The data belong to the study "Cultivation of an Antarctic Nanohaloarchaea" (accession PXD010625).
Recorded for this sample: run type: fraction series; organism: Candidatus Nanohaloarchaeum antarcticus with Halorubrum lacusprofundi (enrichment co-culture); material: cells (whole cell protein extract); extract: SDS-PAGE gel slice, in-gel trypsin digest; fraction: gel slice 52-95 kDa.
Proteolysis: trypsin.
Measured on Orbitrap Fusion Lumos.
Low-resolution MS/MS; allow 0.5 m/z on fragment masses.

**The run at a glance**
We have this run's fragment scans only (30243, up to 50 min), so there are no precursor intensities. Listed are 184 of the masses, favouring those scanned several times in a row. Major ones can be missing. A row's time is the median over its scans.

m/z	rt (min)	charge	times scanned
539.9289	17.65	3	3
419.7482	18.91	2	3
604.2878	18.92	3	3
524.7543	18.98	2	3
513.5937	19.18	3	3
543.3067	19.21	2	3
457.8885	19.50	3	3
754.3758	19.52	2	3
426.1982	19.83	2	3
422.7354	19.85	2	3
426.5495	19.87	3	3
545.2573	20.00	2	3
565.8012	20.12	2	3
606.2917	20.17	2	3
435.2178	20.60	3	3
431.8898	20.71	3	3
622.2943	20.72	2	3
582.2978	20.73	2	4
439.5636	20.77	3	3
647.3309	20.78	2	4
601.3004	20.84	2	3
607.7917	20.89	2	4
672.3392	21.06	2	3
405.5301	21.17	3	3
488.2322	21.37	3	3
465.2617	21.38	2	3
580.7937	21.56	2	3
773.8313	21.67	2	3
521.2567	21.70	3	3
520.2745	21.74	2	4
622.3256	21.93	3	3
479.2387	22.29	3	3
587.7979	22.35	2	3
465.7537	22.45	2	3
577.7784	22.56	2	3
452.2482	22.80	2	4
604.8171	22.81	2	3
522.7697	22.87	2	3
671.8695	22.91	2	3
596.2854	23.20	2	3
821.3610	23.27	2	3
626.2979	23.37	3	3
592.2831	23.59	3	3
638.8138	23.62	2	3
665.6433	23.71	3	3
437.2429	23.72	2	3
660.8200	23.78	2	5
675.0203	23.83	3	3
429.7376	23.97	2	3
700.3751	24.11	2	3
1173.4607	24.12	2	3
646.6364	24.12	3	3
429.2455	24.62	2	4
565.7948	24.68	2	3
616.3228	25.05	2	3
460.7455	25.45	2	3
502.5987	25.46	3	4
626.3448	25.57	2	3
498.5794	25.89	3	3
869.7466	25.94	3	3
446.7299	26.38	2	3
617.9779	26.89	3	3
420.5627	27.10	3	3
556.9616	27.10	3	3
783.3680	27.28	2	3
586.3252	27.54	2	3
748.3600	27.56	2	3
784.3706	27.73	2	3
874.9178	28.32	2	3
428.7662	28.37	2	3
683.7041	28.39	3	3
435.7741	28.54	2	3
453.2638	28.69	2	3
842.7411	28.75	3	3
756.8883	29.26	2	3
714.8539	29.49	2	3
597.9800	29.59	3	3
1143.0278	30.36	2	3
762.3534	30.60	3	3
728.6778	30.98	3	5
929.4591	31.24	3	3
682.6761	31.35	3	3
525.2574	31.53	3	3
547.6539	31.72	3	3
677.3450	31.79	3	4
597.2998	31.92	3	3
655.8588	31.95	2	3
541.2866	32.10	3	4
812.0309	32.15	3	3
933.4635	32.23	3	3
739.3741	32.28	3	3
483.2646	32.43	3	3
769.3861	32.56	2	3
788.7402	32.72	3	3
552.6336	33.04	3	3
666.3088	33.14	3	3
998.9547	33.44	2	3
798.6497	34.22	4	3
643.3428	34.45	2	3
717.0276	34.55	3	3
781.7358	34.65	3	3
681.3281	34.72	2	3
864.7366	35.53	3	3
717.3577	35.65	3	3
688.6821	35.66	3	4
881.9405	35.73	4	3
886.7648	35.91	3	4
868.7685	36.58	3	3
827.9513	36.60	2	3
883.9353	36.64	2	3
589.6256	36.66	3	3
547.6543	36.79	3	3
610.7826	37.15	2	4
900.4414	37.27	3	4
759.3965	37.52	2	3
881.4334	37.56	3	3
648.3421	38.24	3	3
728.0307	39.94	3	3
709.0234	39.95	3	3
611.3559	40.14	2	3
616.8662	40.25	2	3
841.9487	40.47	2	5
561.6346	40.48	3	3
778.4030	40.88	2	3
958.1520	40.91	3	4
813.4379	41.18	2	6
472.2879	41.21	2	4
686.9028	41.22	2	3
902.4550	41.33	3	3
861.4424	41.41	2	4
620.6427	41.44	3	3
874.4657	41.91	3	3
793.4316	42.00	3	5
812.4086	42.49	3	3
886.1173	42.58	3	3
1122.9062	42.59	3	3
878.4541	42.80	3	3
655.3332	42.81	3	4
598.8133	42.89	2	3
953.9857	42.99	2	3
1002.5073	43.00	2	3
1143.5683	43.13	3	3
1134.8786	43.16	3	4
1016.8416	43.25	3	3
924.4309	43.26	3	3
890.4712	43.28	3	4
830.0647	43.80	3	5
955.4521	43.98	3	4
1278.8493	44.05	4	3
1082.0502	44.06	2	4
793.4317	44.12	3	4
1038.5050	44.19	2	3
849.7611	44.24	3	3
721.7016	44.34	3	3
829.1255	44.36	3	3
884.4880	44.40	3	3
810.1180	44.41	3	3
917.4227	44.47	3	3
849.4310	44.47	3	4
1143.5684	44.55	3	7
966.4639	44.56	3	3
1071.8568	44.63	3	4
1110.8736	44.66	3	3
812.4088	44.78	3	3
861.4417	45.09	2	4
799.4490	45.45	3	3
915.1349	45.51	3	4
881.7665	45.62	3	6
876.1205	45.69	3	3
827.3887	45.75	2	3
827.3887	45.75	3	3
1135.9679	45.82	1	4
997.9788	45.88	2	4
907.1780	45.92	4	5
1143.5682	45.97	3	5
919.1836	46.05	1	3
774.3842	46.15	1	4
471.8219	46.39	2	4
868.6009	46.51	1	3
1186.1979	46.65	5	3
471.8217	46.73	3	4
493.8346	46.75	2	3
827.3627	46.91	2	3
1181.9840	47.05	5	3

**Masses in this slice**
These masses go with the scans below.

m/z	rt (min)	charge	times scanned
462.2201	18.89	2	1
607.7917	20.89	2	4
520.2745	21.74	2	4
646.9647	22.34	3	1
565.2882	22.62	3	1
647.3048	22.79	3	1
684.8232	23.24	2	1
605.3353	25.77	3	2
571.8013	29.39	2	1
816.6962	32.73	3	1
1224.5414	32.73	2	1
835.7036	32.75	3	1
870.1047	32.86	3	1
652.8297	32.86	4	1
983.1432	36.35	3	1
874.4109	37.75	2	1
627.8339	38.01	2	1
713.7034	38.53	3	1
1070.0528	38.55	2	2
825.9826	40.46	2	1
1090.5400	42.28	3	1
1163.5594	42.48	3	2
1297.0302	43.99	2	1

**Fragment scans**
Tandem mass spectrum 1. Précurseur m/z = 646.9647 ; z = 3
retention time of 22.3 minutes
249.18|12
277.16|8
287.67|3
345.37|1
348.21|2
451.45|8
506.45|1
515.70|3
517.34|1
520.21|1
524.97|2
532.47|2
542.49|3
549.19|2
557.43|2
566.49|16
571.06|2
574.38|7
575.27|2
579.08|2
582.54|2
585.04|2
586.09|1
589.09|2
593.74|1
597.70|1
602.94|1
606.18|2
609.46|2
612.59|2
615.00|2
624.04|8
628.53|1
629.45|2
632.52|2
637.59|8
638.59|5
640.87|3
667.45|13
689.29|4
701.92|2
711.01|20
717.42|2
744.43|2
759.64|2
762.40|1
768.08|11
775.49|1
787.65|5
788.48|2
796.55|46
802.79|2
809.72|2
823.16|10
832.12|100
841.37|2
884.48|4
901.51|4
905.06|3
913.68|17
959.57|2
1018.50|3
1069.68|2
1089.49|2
Interpreted peaks:
m/z 574.38: y5
m/z 287.67: y5^2
m/z 689.29: y6
m/z 901.51: y8
m/z 451.45: y8^2
m/z 515.70: y9^2
m/z 566.49: y10^2
m/z 624.04: y11^2
m/z 667.45: y12^2
m/z 711.01: y13^2
m/z 768.08: y14^2
m/z 796.55: y15^2
m/z 832.12: y16^2
m/z 913.68: y17^2
m/z 277.16: b2
m/z 606.18: b6
m/z 884.48: y8-17
m/z 823.16: y16-18^2
m/z 249.18: a2
m/z 575.27: y5 iso1
ID: LYAGNSSDTEPDDTRAAR
Match confidence: 99%

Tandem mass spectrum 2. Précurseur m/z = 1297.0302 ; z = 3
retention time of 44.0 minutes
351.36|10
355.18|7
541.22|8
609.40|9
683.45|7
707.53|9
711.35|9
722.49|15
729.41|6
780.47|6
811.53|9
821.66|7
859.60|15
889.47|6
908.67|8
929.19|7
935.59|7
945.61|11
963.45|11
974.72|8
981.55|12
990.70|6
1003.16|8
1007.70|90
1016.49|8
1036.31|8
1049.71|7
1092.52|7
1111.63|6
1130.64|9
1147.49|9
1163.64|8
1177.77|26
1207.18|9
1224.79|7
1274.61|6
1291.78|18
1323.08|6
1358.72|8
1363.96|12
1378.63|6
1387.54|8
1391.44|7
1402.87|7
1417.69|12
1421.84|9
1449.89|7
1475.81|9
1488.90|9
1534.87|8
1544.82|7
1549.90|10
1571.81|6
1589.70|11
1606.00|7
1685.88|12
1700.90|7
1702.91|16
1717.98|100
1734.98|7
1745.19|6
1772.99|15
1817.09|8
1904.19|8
Interpreted peaks:
m/z 811.53: y8
m/z 1007.70: y10
m/z 1177.77: y12
m/z 1363.96: y14
m/z 1549.90: y16
m/z 1717.98: y18
m/z 859.60: y18^2
m/z 1817.09: y19
m/z 1904.19: y20
m/z 1207.18: y25^2
m/z 981.55: b9
m/z 1291.78: b12
m/z 1475.81: b14
m/z 1589.70: b15
m/z 1702.91: b16
m/z 990.70: y10-17
m/z 1700.90: y18-17
m/z 963.45: b9-18
m/z 1274.61: b12-17
m/z 1571.81: b15-18
m/z 1685.88: b16-17
m/z 1036.31: b20^2 or y22-17^2
ID: MYLADANTTPVNLANLPAISVPAGEADGLPVGLQLVGPK via the M+2 peak
Match confidence: 90%

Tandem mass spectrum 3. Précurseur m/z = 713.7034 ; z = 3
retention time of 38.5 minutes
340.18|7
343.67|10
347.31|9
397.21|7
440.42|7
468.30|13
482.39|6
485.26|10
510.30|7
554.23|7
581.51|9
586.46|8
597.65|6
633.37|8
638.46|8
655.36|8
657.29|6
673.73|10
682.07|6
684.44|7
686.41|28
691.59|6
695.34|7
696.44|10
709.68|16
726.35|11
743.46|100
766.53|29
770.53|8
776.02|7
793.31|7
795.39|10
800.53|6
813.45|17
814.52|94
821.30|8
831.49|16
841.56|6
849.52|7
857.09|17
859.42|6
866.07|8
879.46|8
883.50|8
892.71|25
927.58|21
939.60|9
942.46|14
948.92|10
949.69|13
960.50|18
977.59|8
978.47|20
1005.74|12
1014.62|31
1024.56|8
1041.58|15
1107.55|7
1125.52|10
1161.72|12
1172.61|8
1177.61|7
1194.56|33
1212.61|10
Interpreted peaks:
m/z 347.31: y3
m/z 686.41: y6
m/z 743.46: y7
m/z 814.52: y8
m/z 927.58: y9
m/z 1014.62: y10
m/z 1161.72: y11
m/z 581.51: y11^2
m/z 892.71: y17^2
m/z 949.69: y18^2
m/z 485.26: b5
m/z 586.46: b6
m/z 978.47: b10
m/z 1125.52: b11
m/z 1212.61: b12
m/z 776.02: b16^2
m/z 883.50: y17-18^2
m/z 468.30: b5-17
m/z 813.45: b9-18
m/z 960.50: b10-18
m/z 1107.55: b11-18
m/z 1194.56: b12-18
m/z 726.35: b8-18 or y7-17
m/z 831.49: b9 or b17-18^2
ID: AVANETSASFFSIAGPEIISK
Match confidence: 99%

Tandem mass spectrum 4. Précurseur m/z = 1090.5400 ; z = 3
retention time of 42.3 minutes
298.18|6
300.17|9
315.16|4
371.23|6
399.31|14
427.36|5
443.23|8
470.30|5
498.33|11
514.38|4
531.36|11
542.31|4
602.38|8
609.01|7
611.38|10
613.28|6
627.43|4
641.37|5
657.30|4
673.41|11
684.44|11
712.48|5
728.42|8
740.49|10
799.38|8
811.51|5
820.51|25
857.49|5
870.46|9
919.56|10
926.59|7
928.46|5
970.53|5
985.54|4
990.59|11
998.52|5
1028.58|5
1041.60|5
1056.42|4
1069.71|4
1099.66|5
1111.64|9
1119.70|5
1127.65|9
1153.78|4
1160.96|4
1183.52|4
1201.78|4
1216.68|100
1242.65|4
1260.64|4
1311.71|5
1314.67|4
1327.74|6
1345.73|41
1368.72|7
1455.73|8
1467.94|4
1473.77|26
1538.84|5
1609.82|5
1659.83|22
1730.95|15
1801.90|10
Interpreted peaks:
m/z 531.36: y5
m/z 602.38: y6
m/z 673.41: y7
m/z 820.51: y8
m/z 919.56: y9
m/z 990.59: y10
m/z 1119.70: y11
m/z 1216.68: y12
m/z 609.01: y12^2
m/z 1345.73: y13
m/z 1473.77: y14
m/z 1659.83: y15
m/z 1730.95: y16
m/z 1801.90: y17
m/z 300.17: b3
m/z 399.31: b4
m/z 498.33: b5
m/z 611.38: b6
m/z 740.49: b7
m/z 811.51: b8
m/z 926.59: b9
m/z 1368.72: b13
m/z 1538.84: b15
m/z 1609.82: b16
m/z 514.38: y5-17
m/z 1327.74: y13-18
m/z 1455.73: y14-18
m/z 712.48: a7
ID: ADLVVLEADPTEDVAAWQEPEAVFAAGERVA via the M+1 peak
Match confidence: 99%

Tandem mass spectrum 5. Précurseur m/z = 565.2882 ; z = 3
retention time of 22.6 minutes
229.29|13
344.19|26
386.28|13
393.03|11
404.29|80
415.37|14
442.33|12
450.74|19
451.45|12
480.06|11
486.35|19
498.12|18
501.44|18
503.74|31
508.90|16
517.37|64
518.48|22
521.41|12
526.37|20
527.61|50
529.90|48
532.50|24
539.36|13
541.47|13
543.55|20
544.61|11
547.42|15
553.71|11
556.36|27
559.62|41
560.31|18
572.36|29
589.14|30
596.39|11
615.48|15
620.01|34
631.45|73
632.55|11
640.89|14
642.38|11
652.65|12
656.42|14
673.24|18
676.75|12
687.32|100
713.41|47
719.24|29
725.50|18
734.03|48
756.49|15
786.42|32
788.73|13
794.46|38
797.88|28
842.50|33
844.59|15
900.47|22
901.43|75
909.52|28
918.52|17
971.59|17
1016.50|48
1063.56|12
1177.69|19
Interpreted peaks:
m/z 404.29: y4
m/z 517.37: y5
m/z 631.45: y6
m/z 794.46: y7
m/z 909.52: y8
m/z 734.03: y13^2
m/z 797.88: y14^2
m/z 900.47: b8
m/z 450.74: b8^2
m/z 1063.56: b9
m/z 1177.69: b10
m/z 589.14: b10^2
m/z 386.28: y4-18
m/z 532.50: b9^2 or y14^3
m/z 559.62: parent-18^3
m/z 518.48: y5 iso1
m/z 632.55: y6 iso1
ID: VKDKDAQDYNISAAR
Match confidence: 99%

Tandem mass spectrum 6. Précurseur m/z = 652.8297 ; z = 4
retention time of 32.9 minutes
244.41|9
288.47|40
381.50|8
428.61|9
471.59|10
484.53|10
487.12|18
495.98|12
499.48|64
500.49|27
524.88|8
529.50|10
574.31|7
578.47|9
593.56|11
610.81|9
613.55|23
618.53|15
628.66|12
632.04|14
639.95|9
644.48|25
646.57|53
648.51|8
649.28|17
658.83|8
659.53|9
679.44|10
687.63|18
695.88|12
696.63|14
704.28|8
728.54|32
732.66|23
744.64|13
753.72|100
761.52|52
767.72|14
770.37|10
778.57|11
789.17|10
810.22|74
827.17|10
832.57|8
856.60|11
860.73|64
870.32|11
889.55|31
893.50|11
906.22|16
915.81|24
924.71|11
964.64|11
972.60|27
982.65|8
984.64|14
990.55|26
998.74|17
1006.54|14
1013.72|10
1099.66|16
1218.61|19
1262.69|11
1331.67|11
Interpreted peaks:
m/z 288.47: y2
m/z 613.55: y5
m/z 728.54: y6
m/z 856.60: y7
m/z 984.64: y8
m/z 1099.66: y9
m/z 1262.69: y10
m/z 632.04: y10^2
m/z 695.88: y11^2
m/z 753.72: y12^2
m/z 810.22: y13^2
m/z 860.73: y14^2
m/z 574.31: y14^3
m/z 924.71: y15^2
m/z 704.28: y17^3
m/z 499.48: b5
m/z 646.57: b6
m/z 761.52: b7
m/z 381.50: b7^2
m/z 889.55: b8
m/z 990.55: b9
m/z 495.98: b9^2
m/z 1218.61: b11
m/z 998.74: b17^2
m/z 972.60: b9-18
m/z 618.53: a6
m/z 744.64: y12-18^2 or b7-17
m/z 648.51: parent-18^4
ID: RIGTAFDQTIDQYDQKDLPDLR
Match confidence: 99%

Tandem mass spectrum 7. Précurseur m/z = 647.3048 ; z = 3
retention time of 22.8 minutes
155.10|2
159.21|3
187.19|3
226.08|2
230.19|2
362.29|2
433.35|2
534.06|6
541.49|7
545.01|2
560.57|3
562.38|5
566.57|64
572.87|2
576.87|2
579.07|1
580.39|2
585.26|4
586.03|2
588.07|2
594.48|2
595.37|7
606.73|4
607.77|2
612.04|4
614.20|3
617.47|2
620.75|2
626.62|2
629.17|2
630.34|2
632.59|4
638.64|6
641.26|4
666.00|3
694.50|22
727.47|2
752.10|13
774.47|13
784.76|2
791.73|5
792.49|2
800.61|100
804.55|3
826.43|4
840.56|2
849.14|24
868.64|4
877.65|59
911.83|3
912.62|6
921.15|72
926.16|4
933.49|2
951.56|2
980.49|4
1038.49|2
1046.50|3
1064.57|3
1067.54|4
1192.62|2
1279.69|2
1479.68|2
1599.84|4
Interpreted peaks:
m/z 433.35: y5
m/z 562.38: y6
m/z 774.47: y8
m/z 666.00: y13^2
m/z 694.50: y14^2
m/z 752.10: y15^2
m/z 1599.84: y16
m/z 800.61: y16^2
m/z 534.06: y16^3
m/z 849.14: y17^2
m/z 566.57: y17^3
m/z 877.65: y18^2
m/z 921.15: y19^2
m/z 187.19: b2
m/z 632.59: b13^2
m/z 868.64: y18-18^2
m/z 159.21: a2
ID: VSGPPDGGVERDPDEASGAK
Match confidence: 99%

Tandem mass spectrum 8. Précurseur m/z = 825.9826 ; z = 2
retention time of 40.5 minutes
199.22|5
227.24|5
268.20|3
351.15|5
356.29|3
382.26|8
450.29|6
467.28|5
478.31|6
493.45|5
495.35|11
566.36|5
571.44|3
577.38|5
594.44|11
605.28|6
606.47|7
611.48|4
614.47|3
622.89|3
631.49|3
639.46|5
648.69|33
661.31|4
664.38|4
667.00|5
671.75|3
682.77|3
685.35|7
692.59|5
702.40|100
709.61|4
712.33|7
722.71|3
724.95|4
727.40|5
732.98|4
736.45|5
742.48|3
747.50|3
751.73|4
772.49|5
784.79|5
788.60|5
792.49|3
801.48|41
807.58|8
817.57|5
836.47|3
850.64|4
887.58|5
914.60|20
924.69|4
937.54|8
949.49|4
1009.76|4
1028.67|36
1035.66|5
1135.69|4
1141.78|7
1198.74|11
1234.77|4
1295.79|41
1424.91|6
Interpreted peaks:
m/z 702.40: y6
m/z 801.48: y7
m/z 914.60: y8
m/z 1028.67: y9
m/z 1141.78: y10
m/z 571.44: y10^2
m/z 1198.74: y11
m/z 1295.79: y12
m/z 648.69: y12^2
m/z 1424.91: y13
m/z 227.24: b2
m/z 356.29: b3
m/z 850.64: b8
m/z 949.49: b9
m/z 685.35: y6-17
m/z 199.22: a2
ID: LLEPGLNIVPPFVSR
Match confidence: 99%

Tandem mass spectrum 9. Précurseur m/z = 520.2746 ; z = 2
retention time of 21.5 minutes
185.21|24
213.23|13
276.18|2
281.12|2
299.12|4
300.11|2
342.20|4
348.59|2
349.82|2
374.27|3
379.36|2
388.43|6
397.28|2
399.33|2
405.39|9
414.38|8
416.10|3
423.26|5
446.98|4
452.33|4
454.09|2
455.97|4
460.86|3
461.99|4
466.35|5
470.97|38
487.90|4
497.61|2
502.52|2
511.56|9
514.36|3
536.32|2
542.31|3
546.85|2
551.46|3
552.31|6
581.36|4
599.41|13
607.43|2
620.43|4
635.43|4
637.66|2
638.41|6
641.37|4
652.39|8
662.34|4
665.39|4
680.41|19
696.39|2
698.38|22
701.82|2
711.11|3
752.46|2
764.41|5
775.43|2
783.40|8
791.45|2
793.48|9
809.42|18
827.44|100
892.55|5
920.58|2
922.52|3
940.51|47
Interpreted peaks:
m/z 276.18: y2
m/z 599.41: y4
m/z 698.38: y5
m/z 827.44: y6
m/z 414.38: y6^2
m/z 940.51: y7
m/z 470.97: y7^2
m/z 213.23: b2
m/z 342.20: b3
m/z 635.43: b5
m/z 764.41: b6
m/z 892.55: b7
m/z 581.36: y4-18
m/z 680.41: y5-18
m/z 809.42: y6-18
m/z 922.52: y7-18
m/z 423.26: b4-18
m/z 185.21: a2
m/z 405.39: y3 or y6-18^2
m/z 511.56: parent-18^2
ID: VLEVH(cam)EKE
Match confidence: 75%

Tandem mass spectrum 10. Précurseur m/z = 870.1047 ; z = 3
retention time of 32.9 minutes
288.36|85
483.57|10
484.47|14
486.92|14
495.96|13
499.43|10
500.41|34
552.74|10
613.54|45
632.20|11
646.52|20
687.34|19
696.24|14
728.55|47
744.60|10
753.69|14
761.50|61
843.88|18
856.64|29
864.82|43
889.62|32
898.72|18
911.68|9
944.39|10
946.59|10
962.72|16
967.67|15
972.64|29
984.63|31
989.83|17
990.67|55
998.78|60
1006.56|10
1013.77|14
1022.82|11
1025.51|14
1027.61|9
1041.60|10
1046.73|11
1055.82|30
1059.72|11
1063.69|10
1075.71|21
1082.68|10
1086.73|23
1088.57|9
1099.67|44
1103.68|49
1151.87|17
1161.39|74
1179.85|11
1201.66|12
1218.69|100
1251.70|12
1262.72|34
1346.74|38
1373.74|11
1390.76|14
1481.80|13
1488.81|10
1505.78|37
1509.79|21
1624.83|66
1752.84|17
Same neutral mass as scan 6, at another charge and at about the same time. Shared peaks include that scan's y6, y7, y8, y9, y10, y10^2, y11^2 and y12^2.
Interpreted peaks:
m/z 288.36: y2
m/z 500.41: y4
m/z 613.54: y5
m/z 728.55: y6
m/z 856.64: y7
m/z 984.63: y8
m/z 1099.67: y9
m/z 1262.72: y10
m/z 632.20: y10^2
m/z 1390.76: y11
m/z 696.24: y11^2
m/z 1505.78: y12
m/z 753.69: y12^2
m/z 1055.82: y17^2
m/z 499.43: b5
m/z 646.52: b6
m/z 761.50: b7
m/z 889.62: b8
m/z 990.67: b9
m/z 495.96: b9^2
m/z 552.74: b10^2
m/z 1218.69: b11
m/z 1346.74: b12
m/z 1509.79: b13
m/z 1624.83: b14
m/z 1752.84: b15
m/z 998.78: b17^2
m/z 1161.39: b20^2
m/z 967.67: y8-17
m/z 1373.74: y11-17
m/z 1488.81: y12-17
m/z 972.64: b9-18
m/z 1086.73: b10-17
m/z 1201.66: b11-17
m/z 1075.71: a10
m/z 744.60: y12-18^2 or b7-17
m/z 1103.68: b10 or b19^2
ID: RIGTAFDQTIDQYDQKDLPDLR
Match confidence: 99%

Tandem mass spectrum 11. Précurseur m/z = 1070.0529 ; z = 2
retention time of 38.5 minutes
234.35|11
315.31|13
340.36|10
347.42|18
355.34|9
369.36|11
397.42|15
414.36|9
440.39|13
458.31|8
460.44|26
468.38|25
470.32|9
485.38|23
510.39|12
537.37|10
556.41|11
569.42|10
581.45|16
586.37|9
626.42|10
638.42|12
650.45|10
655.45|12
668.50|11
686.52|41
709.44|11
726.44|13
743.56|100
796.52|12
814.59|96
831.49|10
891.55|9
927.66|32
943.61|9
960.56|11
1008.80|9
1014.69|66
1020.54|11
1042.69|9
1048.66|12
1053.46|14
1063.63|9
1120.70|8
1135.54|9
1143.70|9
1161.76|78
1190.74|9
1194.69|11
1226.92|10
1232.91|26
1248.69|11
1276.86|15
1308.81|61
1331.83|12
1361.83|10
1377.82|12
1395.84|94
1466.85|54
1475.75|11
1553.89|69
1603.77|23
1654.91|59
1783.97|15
Same neutral mass as scan 3, at another charge and at about the same time. Recurring here: scan 3's y3, y6, y7, y8, y9, y10, y11 and y11^2.
Interpreted peaks:
m/z 234.35: y2
m/z 347.42: y3
m/z 460.44: y4
m/z 686.52: y6
m/z 743.56: y7
m/z 814.59: y8
m/z 927.66: y9
m/z 1014.69: y10
m/z 1161.76: y11
m/z 581.45: y11^2
m/z 1308.81: y12
m/z 1395.84: y13
m/z 1466.85: y14
m/z 1553.89: y15
m/z 1654.91: y16
m/z 1783.97: y17
m/z 485.38: b5
m/z 586.37: b6
m/z 831.49: b9
m/z 668.50: y6-18
m/z 796.52: y8-18
m/z 1143.70: y11-18
m/z 1377.82: y13-18
m/z 468.38: b5-17
m/z 569.42: b6-17
m/z 655.45: b7-18
m/z 726.44: b8-18
m/z 960.56: b10-18
m/z 1194.69: b12-18
ID: AVANETSASFFSIAGPEIISK
Match confidence: 99%

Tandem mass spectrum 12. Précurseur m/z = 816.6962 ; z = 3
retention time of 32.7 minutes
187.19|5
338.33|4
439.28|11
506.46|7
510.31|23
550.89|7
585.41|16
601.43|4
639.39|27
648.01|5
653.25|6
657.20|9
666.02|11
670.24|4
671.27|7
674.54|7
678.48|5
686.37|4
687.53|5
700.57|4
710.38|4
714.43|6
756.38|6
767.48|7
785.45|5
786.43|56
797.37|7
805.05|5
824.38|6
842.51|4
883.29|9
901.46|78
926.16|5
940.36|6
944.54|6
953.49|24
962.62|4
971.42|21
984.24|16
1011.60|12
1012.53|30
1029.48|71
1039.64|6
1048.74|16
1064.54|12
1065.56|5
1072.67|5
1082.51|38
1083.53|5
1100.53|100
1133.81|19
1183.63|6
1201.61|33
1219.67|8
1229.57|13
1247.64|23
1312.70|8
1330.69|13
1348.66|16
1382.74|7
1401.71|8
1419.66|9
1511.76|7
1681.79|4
Interpreted peaks:
m/z 338.33: y2
m/z 439.28: y3
m/z 510.31: y4
m/z 639.39: y5
m/z 786.43: y6
m/z 901.46: y7
m/z 1029.48: y8
m/z 1201.61: y10
m/z 601.43: y10^2
m/z 187.19: b2
m/z 671.27: b6
m/z 785.45: b7
m/z 842.51: b8
m/z 971.42: b9
m/z 1247.64: b11
m/z 1419.66: b13
m/z 710.38: b13^2
m/z 1012.53: y8-17
m/z 1183.63: y10-18
m/z 653.25: b6-18
m/z 767.48: b7-18
m/z 824.38: b8-18
m/z 953.49: b9-18
m/z 1229.57: b11-18
m/z 1401.71: b13-18
m/z 666.02: b12-18^2 or y11-18^2
m/z 1100.53: y9 or b10
m/z 1330.69: y11-18 or b12-18
m/z 1348.66: y11 or b12
ID: EGVTFHNGEEFTAQDFEATYR
Match confidence: 99%

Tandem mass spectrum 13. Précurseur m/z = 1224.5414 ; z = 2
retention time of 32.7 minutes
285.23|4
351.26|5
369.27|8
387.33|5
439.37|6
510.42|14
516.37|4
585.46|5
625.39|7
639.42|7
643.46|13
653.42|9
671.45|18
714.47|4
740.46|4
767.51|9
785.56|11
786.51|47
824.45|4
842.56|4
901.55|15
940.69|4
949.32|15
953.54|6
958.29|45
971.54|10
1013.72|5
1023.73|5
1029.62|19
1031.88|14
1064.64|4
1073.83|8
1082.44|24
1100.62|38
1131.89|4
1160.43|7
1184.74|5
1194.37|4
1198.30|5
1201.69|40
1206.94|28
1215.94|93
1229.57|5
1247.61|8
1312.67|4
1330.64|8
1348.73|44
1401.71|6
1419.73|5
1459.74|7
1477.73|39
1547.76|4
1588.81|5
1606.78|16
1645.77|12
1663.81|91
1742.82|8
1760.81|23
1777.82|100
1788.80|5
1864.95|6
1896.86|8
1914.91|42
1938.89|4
Same neutral mass as scan 12, at another charge and at about the same time. Shared peaks include scan 12's b13, y3, y4, y5, y6, y7, y8 and y10.
Interpreted peaks:
m/z 439.37: y3
m/z 510.42: y4
m/z 639.42: y5
m/z 786.51: y6
m/z 901.55: y7
m/z 1029.62: y8
m/z 1201.69: y10
m/z 1348.73: y11
m/z 1477.73: y12
m/z 1606.78: y13
m/z 1663.81: y14
m/z 1777.82: y15
m/z 1914.91: y16
m/z 958.29: y16^2
m/z 1031.88: y17^2
m/z 1131.89: y19^2
m/z 1160.43: y20^2
m/z 387.33: b4
m/z 671.45: b6
m/z 785.56: b7
m/z 842.56: b8
m/z 971.54: b9
m/z 1247.61: b11
m/z 1419.73: b13
m/z 1547.76: b14
m/z 1938.89: b17
m/z 1184.74: y10-17
m/z 1459.74: y12-18
m/z 1588.81: y13-18
m/z 1760.81: y15-17
m/z 1896.86: y16-18
m/z 949.32: y16-18^2
m/z 369.27: b4-18
m/z 516.37: b5-18
m/z 653.42: b6-18
m/z 767.51: b7-18
m/z 824.45: b8-18
m/z 953.54: b9-18
m/z 1229.57: b11-18
m/z 1401.71: b13-18
m/z 1645.77: b15-17
m/z 643.46: a6
m/z 1082.44: y18^2 or b10-18
m/z 1100.62: y9 or b10
m/z 1215.94: parent-18^2
ID: EGVTFHNGEEFTAQDFEATYR
Match confidence: 99%

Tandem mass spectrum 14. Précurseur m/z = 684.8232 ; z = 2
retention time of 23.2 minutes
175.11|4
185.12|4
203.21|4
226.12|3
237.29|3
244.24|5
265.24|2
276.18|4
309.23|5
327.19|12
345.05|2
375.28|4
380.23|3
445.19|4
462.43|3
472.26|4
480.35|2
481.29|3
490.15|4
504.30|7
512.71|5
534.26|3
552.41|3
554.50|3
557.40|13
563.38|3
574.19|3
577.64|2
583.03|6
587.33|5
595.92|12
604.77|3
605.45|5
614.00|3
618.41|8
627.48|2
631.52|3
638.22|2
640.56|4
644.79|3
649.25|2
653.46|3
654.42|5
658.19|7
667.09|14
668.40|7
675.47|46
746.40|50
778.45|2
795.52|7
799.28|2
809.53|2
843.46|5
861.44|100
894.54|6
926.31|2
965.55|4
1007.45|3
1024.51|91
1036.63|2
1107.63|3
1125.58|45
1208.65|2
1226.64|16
Interpreted peaks:
m/z 175.11: y1
m/z 276.18: y2
m/z 375.28: y3
m/z 504.30: y4
m/z 618.41: y5
m/z 675.47: y6
m/z 746.40: y7
m/z 861.44: y8
m/z 1024.51: y9
m/z 1125.58: y10
m/z 563.38: y10^2
m/z 1226.64: y11
m/z 244.24: b3
m/z 843.46: y8-18
m/z 1007.45: y9-17
m/z 1107.63: y10-18
m/z 1208.65: y11-18
m/z 226.12: b3-18
m/z 327.19: b4-18
m/z 480.35: a5
ID: AATTYDAGNEVTR
Match confidence: 99%

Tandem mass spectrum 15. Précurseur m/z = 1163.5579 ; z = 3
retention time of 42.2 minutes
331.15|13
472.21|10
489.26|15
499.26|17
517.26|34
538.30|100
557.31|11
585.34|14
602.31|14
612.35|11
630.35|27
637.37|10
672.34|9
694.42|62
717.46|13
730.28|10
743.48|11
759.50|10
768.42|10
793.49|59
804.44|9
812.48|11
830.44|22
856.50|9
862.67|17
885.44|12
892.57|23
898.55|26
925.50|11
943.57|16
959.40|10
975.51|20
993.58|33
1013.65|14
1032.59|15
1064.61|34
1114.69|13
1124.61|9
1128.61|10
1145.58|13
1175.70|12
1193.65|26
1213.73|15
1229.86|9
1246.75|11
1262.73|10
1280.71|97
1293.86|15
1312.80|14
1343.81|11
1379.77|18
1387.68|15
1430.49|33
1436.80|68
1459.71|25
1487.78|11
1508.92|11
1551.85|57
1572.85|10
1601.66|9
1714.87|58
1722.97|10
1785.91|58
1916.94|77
Interpreted peaks:
m/z 538.30: y4
m/z 637.37: y5
m/z 694.42: y6
m/z 793.49: y7
m/z 892.57: y8
m/z 993.58: y9
m/z 1064.61: y10
m/z 1193.65: y11
m/z 1280.71: y12
m/z 1379.77: y13
m/z 1436.80: y14
m/z 1551.85: y15
m/z 1714.87: y16
m/z 1785.91: y17
m/z 1916.94: y18
m/z 959.40: y18^2
m/z 1293.86: y24^2
m/z 1430.49: y27^2
m/z 331.15: b4
m/z 517.26: b5
m/z 630.35: b6
m/z 717.46: b7
m/z 804.44: b8
m/z 1032.59: b10
m/z 1145.58: b11
m/z 1459.71: b14
m/z 1572.85: b15
m/z 975.51: y9-18
m/z 1175.70: y11-18
m/z 1262.73: y12-18
m/z 499.26: b5-18
m/z 612.35: b6-18
m/z 885.44: b9-18
m/z 489.26: a5
m/z 602.31: a6
ID: SGGEWISSVELENAIMAYDGVSEATVVGVPHER
Match confidence: 99%

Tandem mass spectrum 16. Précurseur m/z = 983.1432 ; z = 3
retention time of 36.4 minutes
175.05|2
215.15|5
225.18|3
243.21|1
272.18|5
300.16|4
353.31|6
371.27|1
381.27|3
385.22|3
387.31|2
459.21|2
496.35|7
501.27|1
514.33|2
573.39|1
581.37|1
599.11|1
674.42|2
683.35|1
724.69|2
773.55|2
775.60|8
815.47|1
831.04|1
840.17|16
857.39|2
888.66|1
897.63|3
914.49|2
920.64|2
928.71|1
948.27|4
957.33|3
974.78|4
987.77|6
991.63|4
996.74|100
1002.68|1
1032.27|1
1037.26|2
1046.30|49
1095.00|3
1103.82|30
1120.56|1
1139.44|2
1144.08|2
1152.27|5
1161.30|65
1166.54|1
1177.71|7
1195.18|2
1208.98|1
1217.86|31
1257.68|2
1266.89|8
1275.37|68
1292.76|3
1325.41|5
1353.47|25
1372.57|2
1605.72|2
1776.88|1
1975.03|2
Interpreted peaks:
m/z 674.42: y6
m/z 773.55: y7
m/z 920.64: y8
m/z 991.63: y9
m/z 1177.71: y11
m/z 1292.76: y12
m/z 775.60: y14^2
m/z 840.17: y15^2
m/z 897.63: y16^2
m/z 948.27: y17^2
m/z 996.74: y18^2
m/z 1046.30: y19^2
m/z 1103.82: y20^2
m/z 1161.30: y21^2
m/z 1217.86: y22^2
m/z 1275.37: y23^2
m/z 1353.47: y25^2
m/z 243.21: b2
m/z 300.16: b3
m/z 514.33: b5
m/z 1975.03: y18-17
m/z 987.77: y18-18^2
m/z 1037.26: y19-18^2
m/z 1152.27: y21-18^2
m/z 225.18: b2-18
m/z 381.27: b4-18
m/z 215.15: a2
m/z 272.18: a3
ID: ELGVDIDDVPTDETRDGEAFVTGEIVR
Match confidence: 99%

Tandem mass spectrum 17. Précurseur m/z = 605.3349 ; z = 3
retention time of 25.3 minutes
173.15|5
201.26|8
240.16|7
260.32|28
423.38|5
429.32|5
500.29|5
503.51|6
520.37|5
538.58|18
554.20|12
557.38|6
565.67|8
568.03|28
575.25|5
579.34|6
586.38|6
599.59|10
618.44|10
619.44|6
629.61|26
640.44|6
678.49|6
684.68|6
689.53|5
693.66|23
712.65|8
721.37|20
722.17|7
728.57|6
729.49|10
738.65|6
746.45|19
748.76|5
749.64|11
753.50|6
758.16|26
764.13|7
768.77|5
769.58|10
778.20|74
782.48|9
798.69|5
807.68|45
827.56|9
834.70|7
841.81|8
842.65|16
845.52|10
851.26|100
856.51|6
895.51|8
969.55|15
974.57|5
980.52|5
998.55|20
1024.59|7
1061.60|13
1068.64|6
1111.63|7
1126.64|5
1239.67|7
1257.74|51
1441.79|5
Interpreted peaks:
m/z 260.32: y2
m/z 503.51: y4
m/z 618.44: y5
m/z 746.45: y6
m/z 845.52: y7
m/z 423.38: y7^2
m/z 974.57: y8
m/z 1061.60: y9
m/z 1257.74: y11
m/z 629.61: y11^2
m/z 693.66: y12^2
m/z 758.16: y13^2
m/z 807.68: y14^2
m/z 851.26: y15^2
m/z 568.03: y15^3
m/z 201.26: b2
m/z 429.32: b4
m/z 557.38: b5
m/z 753.50: b7
m/z 969.55: b9
m/z 1068.64: b10
m/z 778.20: b14^2
m/z 834.70: b15^2
m/z 729.49: y6-17
m/z 827.56: y7-18
m/z 1239.67: y11-18
m/z 173.15: a2
m/z 599.59: parent-18^3
ID: ISVEKPVSEVQDKDIK
Match confidence: 99%

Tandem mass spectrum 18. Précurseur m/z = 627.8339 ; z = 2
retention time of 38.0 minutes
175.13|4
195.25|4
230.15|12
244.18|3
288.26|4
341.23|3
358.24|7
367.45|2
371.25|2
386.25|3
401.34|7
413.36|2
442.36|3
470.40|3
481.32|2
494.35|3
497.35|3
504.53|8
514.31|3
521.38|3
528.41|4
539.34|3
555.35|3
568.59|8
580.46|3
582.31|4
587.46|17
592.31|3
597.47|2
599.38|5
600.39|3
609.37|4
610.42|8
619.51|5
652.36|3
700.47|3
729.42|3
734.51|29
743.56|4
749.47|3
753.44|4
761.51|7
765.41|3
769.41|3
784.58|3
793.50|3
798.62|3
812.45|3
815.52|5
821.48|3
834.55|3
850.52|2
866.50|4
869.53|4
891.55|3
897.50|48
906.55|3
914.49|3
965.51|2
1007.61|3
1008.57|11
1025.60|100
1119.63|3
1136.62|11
Interpreted peaks:
m/z 175.13: y1
m/z 288.26: y2
m/z 401.34: y3
m/z 587.46: y4
m/z 734.51: y5
m/z 897.50: y6
m/z 1025.60: y7
m/z 230.15: b2
m/z 358.24: b3
m/z 521.38: b4
m/z 1007.61: y7-18
m/z 1008.57: y7-17
m/z 1136.62: y8-17
m/z 341.23: b3-17
ID: TQQYFWLIR
Match confidence: 98%

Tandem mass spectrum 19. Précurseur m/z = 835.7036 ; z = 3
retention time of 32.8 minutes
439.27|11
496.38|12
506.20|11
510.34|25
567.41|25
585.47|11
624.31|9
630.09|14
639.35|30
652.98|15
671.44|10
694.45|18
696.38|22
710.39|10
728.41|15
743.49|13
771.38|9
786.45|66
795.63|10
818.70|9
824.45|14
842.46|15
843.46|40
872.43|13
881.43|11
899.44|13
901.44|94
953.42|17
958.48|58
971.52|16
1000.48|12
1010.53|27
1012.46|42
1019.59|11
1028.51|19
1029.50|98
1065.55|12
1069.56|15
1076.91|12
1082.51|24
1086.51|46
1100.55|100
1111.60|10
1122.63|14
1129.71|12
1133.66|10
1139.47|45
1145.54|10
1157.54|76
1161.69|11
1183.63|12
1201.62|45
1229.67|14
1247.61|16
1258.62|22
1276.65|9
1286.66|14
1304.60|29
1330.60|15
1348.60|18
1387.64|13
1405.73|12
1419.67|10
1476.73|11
Interpreted peaks:
m/z 439.27: y3
m/z 510.34: y4
m/z 639.35: y5
m/z 786.45: y6
m/z 901.44: y7
m/z 1029.50: y8
m/z 1100.55: y9
m/z 1201.62: y10
m/z 1348.60: y11
m/z 728.41: b6
m/z 842.46: b7
m/z 899.44: b8
m/z 1028.51: b9
m/z 1157.54: b10
m/z 1304.60: b11
m/z 652.98: b11^2
m/z 1405.73: b12
m/z 1476.73: b13
m/z 1012.46: y8-17
m/z 1082.51: y9-18
m/z 1183.63: y10-18
m/z 710.39: b6-18
m/z 824.45: b7-18
m/z 881.43: b8-18
m/z 1010.53: b9-18
m/z 1139.47: b10-18
m/z 1387.64: b12-18
m/z 694.45: b12-18^2
m/z 1000.48: a9
ID: EGVTFH(cam)NGEEFTAQDFEATYR
Match confidence: 40%
Competing matches: E(cam)GVTFHNGEEFTAQDFEATYR (confidence 10%); (cam)-EGVTFHNGEEFTAQDFEATYR (confidence 10%)
Localization is not certain.

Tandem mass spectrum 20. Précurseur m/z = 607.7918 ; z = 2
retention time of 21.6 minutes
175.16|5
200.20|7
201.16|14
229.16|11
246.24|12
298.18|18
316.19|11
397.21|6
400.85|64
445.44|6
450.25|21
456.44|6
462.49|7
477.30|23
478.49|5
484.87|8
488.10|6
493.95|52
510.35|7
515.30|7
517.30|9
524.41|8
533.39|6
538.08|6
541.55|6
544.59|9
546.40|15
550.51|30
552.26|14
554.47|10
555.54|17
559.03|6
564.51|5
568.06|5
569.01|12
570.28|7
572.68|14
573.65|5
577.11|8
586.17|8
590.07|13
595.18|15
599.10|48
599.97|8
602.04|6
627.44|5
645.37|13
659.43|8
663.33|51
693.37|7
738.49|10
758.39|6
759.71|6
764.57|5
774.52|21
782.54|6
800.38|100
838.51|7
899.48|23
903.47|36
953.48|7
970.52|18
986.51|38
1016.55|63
Interpreted peaks:
m/z 175.16: y1
m/z 477.30: y4
m/z 663.33: y5
m/z 800.38: y6
m/z 400.85: y6^2
m/z 899.48: y7
m/z 450.25: y7^2
m/z 986.51: y8
m/z 493.95: y8^2
m/z 550.51: y9^2
m/z 229.16: b2
m/z 316.19: b3
m/z 552.26: b5
m/z 738.49: b6
m/z 953.48: b8
m/z 645.37: y5-18
m/z 298.18: b3-18
m/z 397.21: b4-18
m/z 201.16: a2
m/z 599.10: parent-18^2
m/z 478.49: y4 iso1
ID: DLSVHE(cam)SQSR
Match confidence: 90%

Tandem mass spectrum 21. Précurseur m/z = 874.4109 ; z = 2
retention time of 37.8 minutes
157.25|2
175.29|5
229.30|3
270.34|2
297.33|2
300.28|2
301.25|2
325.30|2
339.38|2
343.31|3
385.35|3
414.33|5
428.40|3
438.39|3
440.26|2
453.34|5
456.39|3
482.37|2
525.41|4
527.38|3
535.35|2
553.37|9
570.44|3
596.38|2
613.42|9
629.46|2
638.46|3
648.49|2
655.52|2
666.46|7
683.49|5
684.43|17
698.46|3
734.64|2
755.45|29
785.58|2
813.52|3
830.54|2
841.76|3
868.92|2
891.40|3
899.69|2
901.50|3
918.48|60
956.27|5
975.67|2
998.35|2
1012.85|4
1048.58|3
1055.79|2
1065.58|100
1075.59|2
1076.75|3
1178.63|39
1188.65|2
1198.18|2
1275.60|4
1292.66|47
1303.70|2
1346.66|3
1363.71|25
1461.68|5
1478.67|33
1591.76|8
Interpreted peaks:
m/z 175.29: y1
m/z 453.34: y3
m/z 613.42: y4
m/z 684.43: y5
m/z 755.45: y6
m/z 918.48: y7
m/z 1065.58: y8
m/z 1178.63: y9
m/z 1292.66: y10
m/z 1363.71: y11
m/z 1478.67: y12
m/z 1591.76: y13
m/z 270.34: b3
m/z 385.35: b4
m/z 456.39: b5
m/z 570.44: b6
m/z 683.49: b7
m/z 830.54: b8
m/z 596.38: y4-17
m/z 901.50: y7-17
m/z 1048.58: y8-17
m/z 1275.60: y10-17
m/z 1346.66: y11-17
m/z 1461.68: y12-17
m/z 438.39: b5-18
m/z 553.37: b6-17
m/z 813.52: b8-17
m/z 975.67: b9-18
m/z 428.40: a5
ID: GVLDANLFYAAC(cam)YDR
Match confidence: 99%

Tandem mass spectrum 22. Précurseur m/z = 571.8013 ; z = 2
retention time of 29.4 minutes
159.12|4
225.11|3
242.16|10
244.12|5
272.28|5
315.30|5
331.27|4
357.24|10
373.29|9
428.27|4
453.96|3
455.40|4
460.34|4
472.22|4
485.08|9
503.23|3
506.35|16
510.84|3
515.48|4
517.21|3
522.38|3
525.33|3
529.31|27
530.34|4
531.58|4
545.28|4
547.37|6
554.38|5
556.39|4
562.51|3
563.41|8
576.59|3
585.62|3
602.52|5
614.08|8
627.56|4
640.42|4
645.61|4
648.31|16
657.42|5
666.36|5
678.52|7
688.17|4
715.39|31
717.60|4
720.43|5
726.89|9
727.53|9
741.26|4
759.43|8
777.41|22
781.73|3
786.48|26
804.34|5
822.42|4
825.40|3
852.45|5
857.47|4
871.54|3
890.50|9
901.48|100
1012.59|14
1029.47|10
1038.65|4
Interpreted peaks:
m/z 272.28: y2
m/z 373.29: y3
m/z 472.22: y4
m/z 529.31: y5
m/z 715.39: y6
m/z 786.48: y7
m/z 901.48: y8
m/z 1029.47: y9
m/z 242.16: b2
m/z 357.24: b3
m/z 428.27: b4
m/z 871.54: b8
m/z 1012.59: y9-17
m/z 506.35: y9-18^2
m/z 225.11: b2-17
m/z 159.12: imm(W)
m/z 530.34: y5 iso1
ID: IQDAWGVTPR
Match confidence: 99%

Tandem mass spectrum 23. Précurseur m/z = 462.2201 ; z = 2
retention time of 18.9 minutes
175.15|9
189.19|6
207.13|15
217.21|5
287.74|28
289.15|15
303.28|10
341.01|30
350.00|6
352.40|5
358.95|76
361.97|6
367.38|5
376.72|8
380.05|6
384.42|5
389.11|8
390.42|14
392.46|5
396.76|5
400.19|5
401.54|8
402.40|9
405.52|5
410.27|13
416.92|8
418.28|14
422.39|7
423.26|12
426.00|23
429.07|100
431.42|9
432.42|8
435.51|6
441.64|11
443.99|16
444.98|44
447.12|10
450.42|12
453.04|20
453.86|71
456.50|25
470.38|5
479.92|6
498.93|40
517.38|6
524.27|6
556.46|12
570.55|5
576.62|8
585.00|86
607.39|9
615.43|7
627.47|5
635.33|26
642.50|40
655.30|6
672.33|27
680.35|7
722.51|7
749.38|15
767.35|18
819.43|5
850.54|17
Interpreted peaks:
m/z 175.15: y1
m/z 303.28: y2
m/z 418.28: y3
m/z 680.35: y5
m/z 767.35: y6
m/z 384.42: y6^2
m/z 358.95: b3
m/z 749.38: b6
m/z 400.19: y3-18
m/z 341.01: y5^2 or b3-18
ID: RSDFDQR
Match confidence: 45%
Competing matches: ESTMDAIR via the M+1 peak (confidence 5%)
The evidence is split between these peptides.

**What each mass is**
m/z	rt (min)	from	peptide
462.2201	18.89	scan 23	RSDFDQR (only a guess)
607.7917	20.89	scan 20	DLSVHE(cam)SQSR
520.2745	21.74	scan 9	VLEVH(cam)EKE (uncertain)
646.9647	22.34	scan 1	LYAGNSSDTEPDDTRAAR
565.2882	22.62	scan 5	VKDKDAQDYNISAAR
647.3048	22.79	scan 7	VSGPPDGGVERDPDEASGAK
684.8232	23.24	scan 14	AATTYDAGNEVTR
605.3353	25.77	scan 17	ISVEKPVSEVQDKDIK
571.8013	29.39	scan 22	IQDAWGVTPR
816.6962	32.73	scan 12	EGVTFHNGEEFTAQDFEATYR
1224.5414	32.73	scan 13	EGVTFHNGEEFTAQDFEATYR
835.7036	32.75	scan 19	EGVTFH(cam)NGEEFTAQDFEATYR (only a guess)
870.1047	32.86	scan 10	RIGTAFDQTIDQYDQKDLPDLR
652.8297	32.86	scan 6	RIGTAFDQTIDQYDQKDLPDLR
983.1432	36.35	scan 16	ELGVDIDDVPTDETRDGEAFVTGEIVR
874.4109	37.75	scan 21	GVLDANLFYAAC(cam)YDR
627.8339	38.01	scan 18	TQQYFWLIR
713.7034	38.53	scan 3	AVANETSASFFSIAGPEIISK
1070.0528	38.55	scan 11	AVANETSASFFSIAGPEIISK
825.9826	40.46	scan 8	LLEPGLNIVPPFVSR
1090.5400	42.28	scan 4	ADLVVLEADPTEDVAAWQEPEAVFAAGERVA via the M+1 peak
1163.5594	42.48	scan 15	SGGEWISSVELENAIMAYDGVSEATVVGVPHER
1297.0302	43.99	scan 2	MYLADANTTPVNLANLPAISVPAGEADGLPVGLQLVGPK via the M+2 peak